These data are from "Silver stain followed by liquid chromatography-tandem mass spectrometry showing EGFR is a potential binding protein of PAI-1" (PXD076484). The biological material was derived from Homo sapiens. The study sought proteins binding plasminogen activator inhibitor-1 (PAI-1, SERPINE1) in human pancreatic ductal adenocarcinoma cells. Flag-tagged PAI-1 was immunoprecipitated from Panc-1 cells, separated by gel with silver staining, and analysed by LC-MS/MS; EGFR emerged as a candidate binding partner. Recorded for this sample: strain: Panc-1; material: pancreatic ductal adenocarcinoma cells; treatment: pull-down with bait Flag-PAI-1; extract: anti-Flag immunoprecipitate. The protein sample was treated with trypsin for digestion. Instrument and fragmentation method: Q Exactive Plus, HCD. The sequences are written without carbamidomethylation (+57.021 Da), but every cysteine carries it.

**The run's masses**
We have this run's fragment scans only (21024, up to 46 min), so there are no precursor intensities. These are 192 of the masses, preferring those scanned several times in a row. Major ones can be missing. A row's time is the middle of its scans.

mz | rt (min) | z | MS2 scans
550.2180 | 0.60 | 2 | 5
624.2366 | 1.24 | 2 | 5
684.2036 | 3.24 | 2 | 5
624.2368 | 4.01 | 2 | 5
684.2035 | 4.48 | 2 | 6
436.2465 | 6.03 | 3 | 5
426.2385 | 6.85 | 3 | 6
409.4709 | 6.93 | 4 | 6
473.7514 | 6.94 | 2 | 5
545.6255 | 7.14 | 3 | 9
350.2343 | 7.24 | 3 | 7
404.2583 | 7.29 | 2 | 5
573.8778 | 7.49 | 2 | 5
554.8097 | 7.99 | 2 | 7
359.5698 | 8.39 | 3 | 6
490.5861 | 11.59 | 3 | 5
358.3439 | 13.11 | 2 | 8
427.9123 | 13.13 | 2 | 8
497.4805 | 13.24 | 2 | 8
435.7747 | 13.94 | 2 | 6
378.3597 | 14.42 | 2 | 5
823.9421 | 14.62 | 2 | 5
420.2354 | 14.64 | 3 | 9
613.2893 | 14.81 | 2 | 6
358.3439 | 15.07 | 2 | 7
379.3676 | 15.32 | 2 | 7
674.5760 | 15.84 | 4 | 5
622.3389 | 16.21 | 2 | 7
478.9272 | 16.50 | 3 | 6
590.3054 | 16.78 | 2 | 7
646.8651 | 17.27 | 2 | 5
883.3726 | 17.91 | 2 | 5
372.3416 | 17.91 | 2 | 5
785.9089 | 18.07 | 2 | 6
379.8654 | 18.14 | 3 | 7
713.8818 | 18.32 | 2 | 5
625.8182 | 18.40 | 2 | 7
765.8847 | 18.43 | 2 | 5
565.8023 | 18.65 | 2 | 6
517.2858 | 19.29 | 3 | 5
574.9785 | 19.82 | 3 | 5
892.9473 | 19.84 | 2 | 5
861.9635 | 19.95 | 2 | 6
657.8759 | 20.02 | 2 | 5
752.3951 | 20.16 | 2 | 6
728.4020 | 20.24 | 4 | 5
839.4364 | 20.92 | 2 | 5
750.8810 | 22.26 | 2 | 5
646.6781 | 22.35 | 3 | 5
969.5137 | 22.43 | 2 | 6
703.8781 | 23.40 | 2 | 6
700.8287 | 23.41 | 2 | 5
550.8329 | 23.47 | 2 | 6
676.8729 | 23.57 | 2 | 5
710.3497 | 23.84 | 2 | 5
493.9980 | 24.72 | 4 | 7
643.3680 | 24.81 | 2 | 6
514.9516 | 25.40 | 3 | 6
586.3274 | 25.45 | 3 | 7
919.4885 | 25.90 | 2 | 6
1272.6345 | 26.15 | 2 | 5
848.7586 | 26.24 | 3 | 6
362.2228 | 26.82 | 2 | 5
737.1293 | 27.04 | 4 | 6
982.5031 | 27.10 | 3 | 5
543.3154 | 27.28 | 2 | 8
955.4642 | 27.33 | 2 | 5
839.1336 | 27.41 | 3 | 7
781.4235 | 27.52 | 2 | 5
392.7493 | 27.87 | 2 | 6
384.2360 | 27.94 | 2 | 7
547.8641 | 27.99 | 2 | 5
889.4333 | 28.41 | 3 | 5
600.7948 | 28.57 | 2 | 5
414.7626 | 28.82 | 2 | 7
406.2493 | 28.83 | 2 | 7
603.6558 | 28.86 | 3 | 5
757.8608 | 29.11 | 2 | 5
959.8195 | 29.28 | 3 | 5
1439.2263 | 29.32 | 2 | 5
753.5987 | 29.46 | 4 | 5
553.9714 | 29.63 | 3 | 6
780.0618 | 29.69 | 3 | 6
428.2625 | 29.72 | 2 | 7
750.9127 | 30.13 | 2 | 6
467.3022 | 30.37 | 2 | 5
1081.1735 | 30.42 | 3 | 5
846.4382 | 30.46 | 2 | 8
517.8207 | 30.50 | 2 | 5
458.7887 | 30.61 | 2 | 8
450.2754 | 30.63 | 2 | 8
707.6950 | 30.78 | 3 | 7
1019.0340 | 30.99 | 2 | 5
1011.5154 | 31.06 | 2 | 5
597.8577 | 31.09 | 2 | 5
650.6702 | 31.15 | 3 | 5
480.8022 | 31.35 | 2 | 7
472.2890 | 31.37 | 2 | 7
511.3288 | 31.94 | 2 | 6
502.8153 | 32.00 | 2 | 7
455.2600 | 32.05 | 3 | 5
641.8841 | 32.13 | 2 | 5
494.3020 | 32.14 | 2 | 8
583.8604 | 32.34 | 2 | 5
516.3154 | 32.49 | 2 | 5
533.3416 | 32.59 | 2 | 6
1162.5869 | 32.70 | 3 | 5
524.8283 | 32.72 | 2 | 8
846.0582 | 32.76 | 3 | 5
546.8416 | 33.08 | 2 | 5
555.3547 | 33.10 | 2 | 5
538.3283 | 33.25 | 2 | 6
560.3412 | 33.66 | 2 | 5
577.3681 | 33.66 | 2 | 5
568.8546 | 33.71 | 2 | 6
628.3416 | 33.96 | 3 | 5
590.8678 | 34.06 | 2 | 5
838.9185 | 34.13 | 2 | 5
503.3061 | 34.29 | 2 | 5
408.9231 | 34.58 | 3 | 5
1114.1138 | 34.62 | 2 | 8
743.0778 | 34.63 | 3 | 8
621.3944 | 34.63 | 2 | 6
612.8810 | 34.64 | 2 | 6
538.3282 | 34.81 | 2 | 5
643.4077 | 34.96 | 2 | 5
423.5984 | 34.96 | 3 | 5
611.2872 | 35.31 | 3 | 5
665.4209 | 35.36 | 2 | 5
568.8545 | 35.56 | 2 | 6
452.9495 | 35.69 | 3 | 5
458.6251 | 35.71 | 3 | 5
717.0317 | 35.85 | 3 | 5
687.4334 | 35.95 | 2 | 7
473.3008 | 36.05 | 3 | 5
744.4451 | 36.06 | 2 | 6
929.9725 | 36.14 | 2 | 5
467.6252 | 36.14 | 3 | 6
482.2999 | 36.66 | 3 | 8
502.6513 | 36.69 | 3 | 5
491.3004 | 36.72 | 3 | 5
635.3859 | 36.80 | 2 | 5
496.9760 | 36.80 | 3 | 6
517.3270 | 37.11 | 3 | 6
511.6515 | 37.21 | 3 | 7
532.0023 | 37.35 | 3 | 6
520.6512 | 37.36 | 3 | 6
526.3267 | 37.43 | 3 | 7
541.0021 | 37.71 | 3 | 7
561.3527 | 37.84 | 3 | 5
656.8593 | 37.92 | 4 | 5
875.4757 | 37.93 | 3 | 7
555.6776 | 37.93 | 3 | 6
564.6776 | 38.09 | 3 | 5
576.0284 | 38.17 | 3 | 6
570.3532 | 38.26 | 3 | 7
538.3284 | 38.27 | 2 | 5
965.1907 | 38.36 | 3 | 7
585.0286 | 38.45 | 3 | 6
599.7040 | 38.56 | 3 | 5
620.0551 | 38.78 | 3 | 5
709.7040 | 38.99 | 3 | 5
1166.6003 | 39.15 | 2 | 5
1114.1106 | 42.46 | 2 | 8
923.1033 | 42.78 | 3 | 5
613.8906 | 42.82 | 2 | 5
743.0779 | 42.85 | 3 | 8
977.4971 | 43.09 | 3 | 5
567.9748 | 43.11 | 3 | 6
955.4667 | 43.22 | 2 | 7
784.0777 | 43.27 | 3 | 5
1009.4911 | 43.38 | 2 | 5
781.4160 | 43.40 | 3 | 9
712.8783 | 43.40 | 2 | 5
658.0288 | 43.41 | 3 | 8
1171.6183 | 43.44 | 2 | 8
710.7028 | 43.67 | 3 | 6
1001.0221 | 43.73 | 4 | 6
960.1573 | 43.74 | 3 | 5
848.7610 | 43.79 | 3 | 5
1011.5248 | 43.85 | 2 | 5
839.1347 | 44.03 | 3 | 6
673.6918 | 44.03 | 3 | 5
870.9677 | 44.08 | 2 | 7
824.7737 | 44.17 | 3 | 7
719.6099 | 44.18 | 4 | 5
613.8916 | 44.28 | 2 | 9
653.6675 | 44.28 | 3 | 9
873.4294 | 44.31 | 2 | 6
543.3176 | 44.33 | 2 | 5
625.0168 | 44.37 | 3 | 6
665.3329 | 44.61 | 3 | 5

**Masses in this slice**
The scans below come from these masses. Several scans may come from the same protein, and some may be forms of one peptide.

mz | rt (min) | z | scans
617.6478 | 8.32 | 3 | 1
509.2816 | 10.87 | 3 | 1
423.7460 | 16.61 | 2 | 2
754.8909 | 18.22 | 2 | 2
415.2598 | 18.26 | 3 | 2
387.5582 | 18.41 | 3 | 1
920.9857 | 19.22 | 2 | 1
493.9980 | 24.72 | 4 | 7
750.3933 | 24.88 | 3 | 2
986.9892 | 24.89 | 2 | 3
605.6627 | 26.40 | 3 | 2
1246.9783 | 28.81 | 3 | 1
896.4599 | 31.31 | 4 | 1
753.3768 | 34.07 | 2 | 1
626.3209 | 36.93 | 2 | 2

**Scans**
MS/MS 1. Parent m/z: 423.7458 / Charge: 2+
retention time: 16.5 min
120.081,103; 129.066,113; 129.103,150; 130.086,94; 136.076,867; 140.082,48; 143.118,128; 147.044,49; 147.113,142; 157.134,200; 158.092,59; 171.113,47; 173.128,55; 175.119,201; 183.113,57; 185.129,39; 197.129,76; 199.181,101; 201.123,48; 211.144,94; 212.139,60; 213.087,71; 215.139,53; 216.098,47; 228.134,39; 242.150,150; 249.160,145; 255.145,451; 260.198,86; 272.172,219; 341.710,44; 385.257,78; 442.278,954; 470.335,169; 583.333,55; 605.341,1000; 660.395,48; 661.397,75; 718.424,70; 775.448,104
Sequences that fit:
* AGLYGLPR	near certain, 99%
From: Fatty acid synthase (FASN, P49327)
Ions assigned: 129.066 b2; 136.076 imm. Y; 143.118 internal-GL-CO; 158.092 y1-NH3; 171.113 internal-GL; 175.119 y1; 211.144 internal-LP; 242.150 b3; 255.145 y2-NH3; 272.172 y2; 385.257 y3; 442.278 y4; 605.341 y5; 718.424 y6; 775.448 y7

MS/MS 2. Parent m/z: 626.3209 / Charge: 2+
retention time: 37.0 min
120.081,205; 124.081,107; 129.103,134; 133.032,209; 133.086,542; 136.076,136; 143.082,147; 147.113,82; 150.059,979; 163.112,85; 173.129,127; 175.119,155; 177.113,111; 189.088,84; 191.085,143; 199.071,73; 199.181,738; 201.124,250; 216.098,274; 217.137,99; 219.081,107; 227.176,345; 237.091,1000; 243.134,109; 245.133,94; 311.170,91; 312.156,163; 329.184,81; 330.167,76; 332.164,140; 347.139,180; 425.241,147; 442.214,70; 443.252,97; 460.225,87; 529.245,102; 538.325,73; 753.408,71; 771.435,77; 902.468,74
Sequences that fit:
* LIESLSQMLSM	near certain, 99%
From: Sequestosome-1 (SQSTM1, Q13501)
Ions assigned: 150.059 y1; 173.129 internal-SL-CO; 199.181 a2; 201.124 internal-SL; 216.098 internal-SQ; 217.137 internal-ML-CO; 219.081 y2-H2O; 227.176 b2; 237.091 y2; 243.134 internal-IE; 245.133 internal-ML; 311.170 internal-LSQ-H2O; 312.156 internal-IES-H2O; 329.184 internal-LSQ; 330.167 internal-IES; 332.164 y3-H2O; 347.139 internal-SQM; 425.241 b4-H2O; 443.252 b4; 460.225 internal-LSQM; 538.325 b5-H2O; 902.468 b8

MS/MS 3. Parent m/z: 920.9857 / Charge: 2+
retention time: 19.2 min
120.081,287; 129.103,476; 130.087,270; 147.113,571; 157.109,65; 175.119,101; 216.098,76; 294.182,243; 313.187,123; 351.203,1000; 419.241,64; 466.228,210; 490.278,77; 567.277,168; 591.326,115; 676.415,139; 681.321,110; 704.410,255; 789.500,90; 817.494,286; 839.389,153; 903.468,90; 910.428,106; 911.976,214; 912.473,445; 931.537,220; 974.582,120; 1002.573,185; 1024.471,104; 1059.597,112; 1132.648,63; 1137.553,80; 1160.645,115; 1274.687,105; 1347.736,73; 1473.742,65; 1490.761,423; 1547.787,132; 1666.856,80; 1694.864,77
Sequences that fit:
* RVYATILNAGTNTDGFK	near certain, 99%
From: Fatty acid synthase (FASN, P49327)
Ions assigned: 120.081 imm. F; 129.103 y1-H2O; 130.087 y1-NH3; 147.113 y1; 216.098 internal-TN; 294.182 y2; 351.203 y3; 419.241 b3; 466.228 y4; 490.278 b4; 567.277 y5; 591.326 b5; 676.415 a6; 681.321 y6; 704.410 b6; 789.500 a7; 817.494 b7; 839.389 y8; 910.428 y9; 911.976 prec-H2O++; 912.473 prec-NH3++; 931.537 b8; 974.582 a9; 1002.573 b9; 1024.471 y10; 1059.597 b10; 1132.648 a11; 1137.553 y11; 1160.645 b11; 1274.687 b12; 1473.742 b14-NH3; 1490.761 b14; 1547.787 b15; 1666.856 y16-H2O; 1694.864 b16

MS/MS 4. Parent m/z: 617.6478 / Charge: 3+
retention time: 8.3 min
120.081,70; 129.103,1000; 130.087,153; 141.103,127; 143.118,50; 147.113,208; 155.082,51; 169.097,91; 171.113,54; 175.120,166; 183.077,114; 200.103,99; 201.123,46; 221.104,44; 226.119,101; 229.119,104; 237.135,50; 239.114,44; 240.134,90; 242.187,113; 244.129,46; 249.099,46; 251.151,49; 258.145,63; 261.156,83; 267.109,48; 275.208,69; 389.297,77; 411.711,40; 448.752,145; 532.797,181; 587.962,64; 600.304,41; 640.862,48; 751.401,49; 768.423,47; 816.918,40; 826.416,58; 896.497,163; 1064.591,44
Sequences that fit:
* AQEKVHEMEKEHLNK via the M+1 peak	very likely, 90%
From: Kinesin-1 heavy chain (KIF5B, P33176)
Ions assigned: 129.103 y1-H2O; 130.087 y1-NH3; 147.113 y1; 183.077 b2-NH3; 200.103 b2; 244.129 y2-NH3; 261.156 y2; 411.711 b7++; 751.401 y6-NH3; 768.423 y6; 816.918 y13-H2O++

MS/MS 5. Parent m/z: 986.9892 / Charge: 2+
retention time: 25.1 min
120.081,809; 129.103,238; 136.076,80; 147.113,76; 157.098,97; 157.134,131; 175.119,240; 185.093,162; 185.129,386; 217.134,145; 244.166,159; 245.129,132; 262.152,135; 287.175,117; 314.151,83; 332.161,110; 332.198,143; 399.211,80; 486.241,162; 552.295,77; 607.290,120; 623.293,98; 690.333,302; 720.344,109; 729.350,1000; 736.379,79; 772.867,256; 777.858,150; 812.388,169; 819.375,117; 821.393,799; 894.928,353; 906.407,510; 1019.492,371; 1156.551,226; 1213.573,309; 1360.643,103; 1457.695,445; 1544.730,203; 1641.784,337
Sequences that fit:
* LAFPSPFGHLSEGFSHSR	near certain, 99%
From: Sequestosome-1 (SQSTM1, Q13501)
Ions assigned: 120.081 imm. F; 157.098 internal-PS-CO; 157.134 a2; 175.119 y1; 185.093 internal-PS; 185.129 b2; 217.134 internal-FP-CO; 245.129 internal-FP; 262.152 y2; 314.151 internal-FPS-H2O; 332.161 internal-FPS; 332.198 b3; 399.211 y3; 486.241 y4; 552.295 internal-PFGHL; 607.290 y11++; 623.293 internal-PSPFGH; 690.333 y6; 720.344 y13-H2O++; 729.350 y13++; 772.867 y14++; 812.388 y15-H2O++; 819.375 y7; 821.393 y15++; 894.928 y16++; 906.407 y8; 1019.492 y9; 1156.551 y10; 1213.573 y11; 1360.643 y12; 1457.695 y13; 1544.730 y14; 1641.784 y15

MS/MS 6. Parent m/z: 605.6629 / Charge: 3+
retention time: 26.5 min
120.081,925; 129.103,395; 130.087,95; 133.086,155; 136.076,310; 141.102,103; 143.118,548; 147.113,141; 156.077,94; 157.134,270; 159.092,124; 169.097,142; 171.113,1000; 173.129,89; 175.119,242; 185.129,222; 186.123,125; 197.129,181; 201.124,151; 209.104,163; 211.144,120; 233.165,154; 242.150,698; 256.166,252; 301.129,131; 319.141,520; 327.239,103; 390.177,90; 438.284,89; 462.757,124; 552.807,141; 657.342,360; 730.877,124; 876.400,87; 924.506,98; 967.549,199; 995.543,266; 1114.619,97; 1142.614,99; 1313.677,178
Sequences that fit:
* VAALFPALRPGGFQAHY	very likely, 90%
From: Sequestosome-1 (SQSTM1, Q13501)
Ions assigned: 120.081 imm. F; 136.076 imm. Y; 141.102 internal-PA-CO; 143.118 a2; 157.134 internal-AL-CO; 169.097 internal-PA; 171.113 b2; 185.129 internal-AL; 209.104 internal-AH; 242.150 b3; 256.166 internal-AAL; 301.129 y2-H2O; 319.141 y2; 390.177 y3; 438.284 internal-PALR; 657.342 y12++; 730.877 y13++; 876.400 y8; 1313.677 y12

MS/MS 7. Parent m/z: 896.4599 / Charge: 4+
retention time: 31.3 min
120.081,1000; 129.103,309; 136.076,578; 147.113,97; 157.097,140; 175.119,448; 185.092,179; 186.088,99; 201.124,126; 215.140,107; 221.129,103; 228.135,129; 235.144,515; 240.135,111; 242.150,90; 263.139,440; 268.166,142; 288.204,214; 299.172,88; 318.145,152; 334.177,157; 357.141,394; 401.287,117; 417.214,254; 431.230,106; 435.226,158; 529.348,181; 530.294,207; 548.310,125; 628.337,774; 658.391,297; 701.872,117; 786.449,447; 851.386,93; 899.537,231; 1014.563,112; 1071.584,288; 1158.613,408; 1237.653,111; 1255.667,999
Sequences that fit:
* VYATILNAGTNTDGFKEQGVTFPSGDIQEQLIR	near certain, 99%
From: Fatty acid synthase (FASN, P49327)
Ions assigned: 120.081 imm. F; 129.103 internal-GV-CO; 136.076 imm. Y; 157.097 internal-GV; 175.119 y1; 185.092 internal-PS; 186.088 internal-NA; 201.124 internal-VT; 215.140 internal-TI; 228.135 internal-LN; 235.144 a2; 242.150 internal-IQ; 263.139 b2; 288.204 y2; 299.172 internal-LNA; 334.177 b3; 357.141 internal-PSGD; 401.287 y3; 417.214 b4-H2O; 435.226 b4; 529.348 y4; 530.294 b5-H2O; 548.310 b5; 628.337 y11++; 658.391 y5; 701.872 y12++; 786.449 y6; 899.537 y7; 1014.563 y8; 1071.584 y9; 1158.613 y10; 1237.653 y11-H2O; 1255.667 y11

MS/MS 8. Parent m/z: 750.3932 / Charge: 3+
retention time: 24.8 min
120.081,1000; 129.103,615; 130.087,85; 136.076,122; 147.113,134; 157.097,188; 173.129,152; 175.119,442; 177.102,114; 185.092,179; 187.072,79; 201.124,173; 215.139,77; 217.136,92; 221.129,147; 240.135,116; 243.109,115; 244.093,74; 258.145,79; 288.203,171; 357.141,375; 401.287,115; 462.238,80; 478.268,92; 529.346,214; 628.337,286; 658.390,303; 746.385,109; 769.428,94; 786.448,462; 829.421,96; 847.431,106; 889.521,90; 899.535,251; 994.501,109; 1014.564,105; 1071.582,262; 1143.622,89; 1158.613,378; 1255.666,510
Compared with scan 7, this peptide measures about 1333.65 Da lighter. The peaks in common include scan 7's y5, y6, y7, y8, y9, y10, y11 and y11++.
Sequences that fit:
* GFKEQGVTFPSGDIQEQLIR	near certain, 99%
From: Fatty acid synthase (FASN, P49327)
Ions assigned: 120.081 imm. F; 129.103 internal-GV-CO; 157.097 internal-GV; 173.129 internal-VT-CO; 175.119 y1; 177.102 a2; 185.092 internal-PS; 201.124 internal-VT; 240.135 internal-KE-H2O; 258.145 internal-KE; 288.203 y2; 357.141 internal-PSGD; 401.287 y3; 462.238 b4; 529.346 y4; 628.337 y11++; 658.390 y5; 746.385 b7; 769.428 y6-NH3; 786.448 y6; 829.421 b8-H2O; 847.431 b8; 899.535 y7; 994.501 b9; 1014.564 y8; 1071.582 y9; 1158.613 y10; 1255.666 y11

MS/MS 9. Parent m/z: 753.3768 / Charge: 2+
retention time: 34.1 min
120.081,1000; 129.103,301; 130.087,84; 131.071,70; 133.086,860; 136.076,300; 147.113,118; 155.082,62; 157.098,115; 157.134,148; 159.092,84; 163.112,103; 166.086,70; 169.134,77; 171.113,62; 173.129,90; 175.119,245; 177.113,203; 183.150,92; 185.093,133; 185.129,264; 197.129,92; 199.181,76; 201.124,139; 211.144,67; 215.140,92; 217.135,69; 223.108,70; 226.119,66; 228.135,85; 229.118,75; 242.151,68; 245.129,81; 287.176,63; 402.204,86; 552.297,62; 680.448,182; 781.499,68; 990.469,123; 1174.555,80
Against scan 5, this peptide measures about 467.22 Da lighter. The peaks in common include scan 5's b2. Moved by the same mass: scan 5's y6 to 223.108 (y2 here), y13 to 990.469 (y9 here), y15 to 1174.555 (y11 here).
Sequences that fit:
* LAFPSPFGHLSEGF	very likely, 85%
From: Sequestosome-1 (SQSTM1, Q13501)
Ions assigned: 120.081 imm. F; 157.134 a2; 166.086 y1; 185.129 b2; 223.108 y2; 552.297 internal-PFGHL; 990.469 y9; 1174.555 y11

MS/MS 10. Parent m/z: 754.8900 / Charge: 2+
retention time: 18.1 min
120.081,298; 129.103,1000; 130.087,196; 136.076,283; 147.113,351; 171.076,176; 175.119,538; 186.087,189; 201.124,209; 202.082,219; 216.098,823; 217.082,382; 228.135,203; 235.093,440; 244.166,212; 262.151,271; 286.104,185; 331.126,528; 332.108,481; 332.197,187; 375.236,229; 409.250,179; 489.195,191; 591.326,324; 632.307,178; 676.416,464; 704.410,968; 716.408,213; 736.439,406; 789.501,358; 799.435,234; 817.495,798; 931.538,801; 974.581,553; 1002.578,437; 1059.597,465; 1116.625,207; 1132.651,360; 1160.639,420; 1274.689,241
Compared with scan 3, this peptide measures about 332.19 Da lighter. Recurring here: scan 3's b5, b6, b7, b8, b9, b10, b11 and b12. Moved by the same mass: that scan's y5 to 235.093 (y2 here).
Sequences that fit:
* RVYATILNAGTNTD	near certain, 99%
From: Fatty acid synthase (FASN, P49327)
Ions assigned: 136.076 imm. Y; 186.087 internal-NA; 216.098 internal-TN; 217.082 y2-H2O; 228.135 internal-LN; 235.093 y2; 331.126 y3-H2O; 332.108 y3-NH3; 409.250 b7++; 489.195 y5-H2O; 591.326 b5; 676.416 a6; 704.410 b6; 789.501 a7; 817.495 b7; 931.538 b8; 974.581 a9; 1002.578 b9; 1059.597 b10; 1132.651 a11; 1160.639 b11; 1274.689 b12

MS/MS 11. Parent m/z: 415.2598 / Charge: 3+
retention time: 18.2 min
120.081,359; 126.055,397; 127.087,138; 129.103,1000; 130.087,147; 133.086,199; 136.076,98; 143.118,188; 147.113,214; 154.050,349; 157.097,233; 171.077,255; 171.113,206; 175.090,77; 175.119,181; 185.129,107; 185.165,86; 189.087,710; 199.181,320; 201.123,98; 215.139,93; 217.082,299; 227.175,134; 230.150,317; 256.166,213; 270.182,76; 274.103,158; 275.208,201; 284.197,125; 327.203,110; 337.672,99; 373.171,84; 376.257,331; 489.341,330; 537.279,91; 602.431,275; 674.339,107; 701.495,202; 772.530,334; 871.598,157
Sequences that fit:
* SEGVVAVLLTKK	near certain, 99%
From: Fatty acid synthase (FASN, P49327)
Ions assigned: 129.103 y1-H2O; 130.087 y1-NH3; 147.113 y1; 189.087 a2; 217.082 b2; 256.166 internal-GVV; 270.182 internal-VVA; 274.103 b3; 275.208 y2; 284.197 internal-AVL; 327.203 internal-GVVA; 373.171 b4; 376.257 y3; 489.341 y4; 602.431 y5; 701.495 y6; 772.530 y7; 871.598 y8

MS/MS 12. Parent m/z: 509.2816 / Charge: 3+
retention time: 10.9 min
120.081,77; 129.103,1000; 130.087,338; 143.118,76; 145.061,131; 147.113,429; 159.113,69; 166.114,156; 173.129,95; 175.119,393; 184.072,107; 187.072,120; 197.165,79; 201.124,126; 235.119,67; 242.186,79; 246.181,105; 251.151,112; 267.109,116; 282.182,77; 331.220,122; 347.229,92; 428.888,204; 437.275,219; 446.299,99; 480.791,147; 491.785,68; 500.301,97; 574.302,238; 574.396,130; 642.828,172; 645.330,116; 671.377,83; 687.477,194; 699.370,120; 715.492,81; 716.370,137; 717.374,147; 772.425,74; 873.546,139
Sequences that fit:
* KLHELTVMQDRR	very likely, 90%
From: Kinesin-1 heavy chain (KIF5B, P33176)
Ions assigned: 166.114 y2++; 175.119 y1; 242.186 b2; 331.220 y2; 428.888 y10+++; 574.302 y4; 642.828 y10++; 699.370 y11++

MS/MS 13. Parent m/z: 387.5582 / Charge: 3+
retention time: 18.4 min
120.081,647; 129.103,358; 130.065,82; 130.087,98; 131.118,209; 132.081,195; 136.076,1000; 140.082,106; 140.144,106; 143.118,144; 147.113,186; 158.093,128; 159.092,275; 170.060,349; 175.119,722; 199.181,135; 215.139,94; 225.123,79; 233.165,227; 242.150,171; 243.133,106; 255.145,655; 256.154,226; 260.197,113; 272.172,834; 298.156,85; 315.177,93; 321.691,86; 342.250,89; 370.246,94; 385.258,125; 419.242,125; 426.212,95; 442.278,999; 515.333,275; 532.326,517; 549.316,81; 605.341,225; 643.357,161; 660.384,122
Compared with scan 1, this peptide measures about 314.18 Da heavier. Recurring here: that scan's y1, y2, y3, y4 and y5.
Sequences that fit:
* WKAGLYGLPR	near certain, 99%
From: Fatty acid synthase (FASN, P49327)
Ions assigned: 136.076 imm. Y; 158.093 b2++; 159.092 imm. W; 175.119 y1; 242.150 internal-AGL; 255.145 y2-NH3; 272.172 y2; 298.156 b2-NH3; 370.246 internal-KAGL; 385.258 y3; 426.212 b4-NH3; 442.278 y4; 605.341 y5

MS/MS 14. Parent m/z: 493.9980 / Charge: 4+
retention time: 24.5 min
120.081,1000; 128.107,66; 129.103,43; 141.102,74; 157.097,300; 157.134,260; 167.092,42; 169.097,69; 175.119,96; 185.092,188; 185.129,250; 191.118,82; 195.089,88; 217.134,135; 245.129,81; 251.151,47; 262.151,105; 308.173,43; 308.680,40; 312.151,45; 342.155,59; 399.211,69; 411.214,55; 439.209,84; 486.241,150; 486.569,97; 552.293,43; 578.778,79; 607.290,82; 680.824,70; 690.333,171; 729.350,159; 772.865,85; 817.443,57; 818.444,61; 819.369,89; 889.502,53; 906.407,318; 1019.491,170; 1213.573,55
The same neutral mass as scan 5, in a different charge state. The peaks in common include that scan's y6, y7, y8, y9, y11, y11++, y13++ and y14++.
Sequences that fit:
* LAFPSPFGHLSEGFSHSR	near certain, 99%
From: Sequestosome-1 (SQSTM1, Q13501)
Ions assigned: 120.081 imm. F; 157.097 internal-PS-CO; 157.134 a2; 167.092 internal-GH-CO; 175.119 y1; 185.092 internal-PS; 185.129 b2; 195.089 internal-GH; 217.134 internal-FP-CO; 245.129 internal-FP; 251.151 internal-HL; 262.151 y2; 308.173 internal-GHL; 342.155 internal-FGH; 399.211 y3; 439.209 internal-PFGH; 486.241 y4; 486.569 y13+++; 552.293 internal-PFGHL; 578.778 y10++; 607.290 y11++; 680.824 y12++; 690.333 y6; 729.350 y13++; 772.865 y14++; 819.369 y7; 906.407 y8; 1019.491 y9; 1213.573 y11

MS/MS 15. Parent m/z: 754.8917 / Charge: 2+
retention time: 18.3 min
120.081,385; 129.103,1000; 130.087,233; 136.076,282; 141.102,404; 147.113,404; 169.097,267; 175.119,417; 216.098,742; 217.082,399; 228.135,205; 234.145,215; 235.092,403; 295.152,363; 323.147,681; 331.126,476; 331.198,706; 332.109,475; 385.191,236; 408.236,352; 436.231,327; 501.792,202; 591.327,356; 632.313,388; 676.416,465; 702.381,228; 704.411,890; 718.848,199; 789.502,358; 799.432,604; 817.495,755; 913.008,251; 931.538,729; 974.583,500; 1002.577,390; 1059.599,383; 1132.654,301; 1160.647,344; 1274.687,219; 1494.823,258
The same precursor as scan 10 and at about the same time. Shared peaks include that scan's b6, b7, b8, b9, b10, b11, b12 and y2.
Sequences that fit:
* RVYATILNAGTNTD	near certain, 99%
From: Fatty acid synthase (FASN, P49327)
Ions assigned: 136.076 imm. Y; 217.082 y2-H2O; 235.092 y2; 331.126 y3-H2O; 332.109 y3-NH3; 501.792 b9++; 591.327 b5; 676.416 a6; 704.411 b6; 789.502 a7; 817.495 b7; 931.538 b8; 974.583 a9; 1002.577 b9; 1059.599 b10; 1132.654 a11; 1160.647 b11; 1274.687 b12

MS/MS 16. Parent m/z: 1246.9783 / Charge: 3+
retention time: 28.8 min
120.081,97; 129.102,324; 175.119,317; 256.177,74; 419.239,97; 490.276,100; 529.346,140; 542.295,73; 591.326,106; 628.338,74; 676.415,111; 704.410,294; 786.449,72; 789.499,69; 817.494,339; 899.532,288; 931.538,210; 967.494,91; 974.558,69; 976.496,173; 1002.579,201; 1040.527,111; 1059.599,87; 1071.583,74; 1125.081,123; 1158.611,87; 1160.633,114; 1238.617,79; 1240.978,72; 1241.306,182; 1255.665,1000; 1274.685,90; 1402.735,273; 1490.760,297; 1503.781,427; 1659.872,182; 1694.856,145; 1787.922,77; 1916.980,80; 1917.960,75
Against scan 7, the neutral mass is about 156.10 Da heavier. The peaks in common include scan 7's y1, y4, y6, y7, y9, y10, y11 and y11++. Shifted by that mass: that scan's b2 to 419.239 (b3 here), b3 to 490.276 (b4 here), b4 to 591.326 (b5 here), b5 to 704.410 (b6 here).
Sequences that fit:
* RVYATILNAGTNTDGFKEQGVTFPSGDIQEQLIR	near certain, 99%
From: Fatty acid synthase (FASN, P49327)
Ions assigned: 120.081 imm. F; 175.119 y1; 256.177 b2; 419.239 b3; 490.276 b4; 529.346 y4; 591.326 b5; 628.338 y11++; 676.415 a6; 704.410 b6; 786.449 y6; 789.499 a7; 817.494 b7; 899.532 y7; 931.538 b8; 967.494 b18-H2O++; 976.496 b18++; 1002.579 b9; 1040.527 b19++; 1059.599 b10; 1071.583 y9; 1125.081 y20++; 1158.611 y10; 1240.978 prec-H2O+++; 1241.306 prec-NH3+++; 1255.665 y11; 1274.685 b12; 1402.735 y12; 1490.760 b14; 1503.781 y13; 1659.872 y15; 1694.856 b16; 1787.922 y16; 1916.980 y17

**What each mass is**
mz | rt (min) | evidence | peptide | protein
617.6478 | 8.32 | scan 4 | AQEKVHEMEKEHLNK via the M+1 peak | KIF5B
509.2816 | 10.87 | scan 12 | KLHELTVMQDRR | KIF5B
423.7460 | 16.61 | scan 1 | AGLYGLPR | FASN
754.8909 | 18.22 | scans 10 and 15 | RVYATILNAGTNTD | FASN
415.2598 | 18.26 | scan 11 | SEGVVAVLLTKK | FASN
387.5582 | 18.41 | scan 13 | WKAGLYGLPR | FASN
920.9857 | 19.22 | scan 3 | RVYATILNAGTNTDGFK | FASN
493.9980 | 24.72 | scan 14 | LAFPSPFGHLSEGFSHSR | SQSTM1
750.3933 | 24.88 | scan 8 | GFKEQGVTFPSGDIQEQLIR | FASN
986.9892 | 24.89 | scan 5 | LAFPSPFGHLSEGFSHSR | SQSTM1
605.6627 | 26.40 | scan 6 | VAALFPALRPGGFQAHY | SQSTM1
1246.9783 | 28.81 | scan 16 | RVYATILNAGTNTDGFKEQGVTFPSGDIQEQLIR | FASN
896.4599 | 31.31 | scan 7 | VYATILNAGTNTDGFKEQGVTFPSGDIQEQLIR | FASN
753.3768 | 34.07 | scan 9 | LAFPSPFGHLSEGF | SQSTM1
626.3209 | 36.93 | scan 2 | LIESLSQMLSM | SQSTM1

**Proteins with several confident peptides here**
- Scans 1, 3, 7, 8, 10, 11, 13, 15 and 16: 8 peptides of Fatty acid synthase (FASN, P49327). These scans cover residues 40-49, 225-236 and 241-274 of its 2511 residues.
- Scans 2, 5, 6, 9 and 14: 4 peptides of Sequestosome-1 (SQSTM1, Q13501). These scans cover residues 51-67, 166-183 and 394-404 of its 440 residues.
- Scans 4 and 12: 2 peptides of Kinesin-1 heavy chain (KIF5B, P33176). These scans cover residues 676-690 and 764-775 of its 963 residues.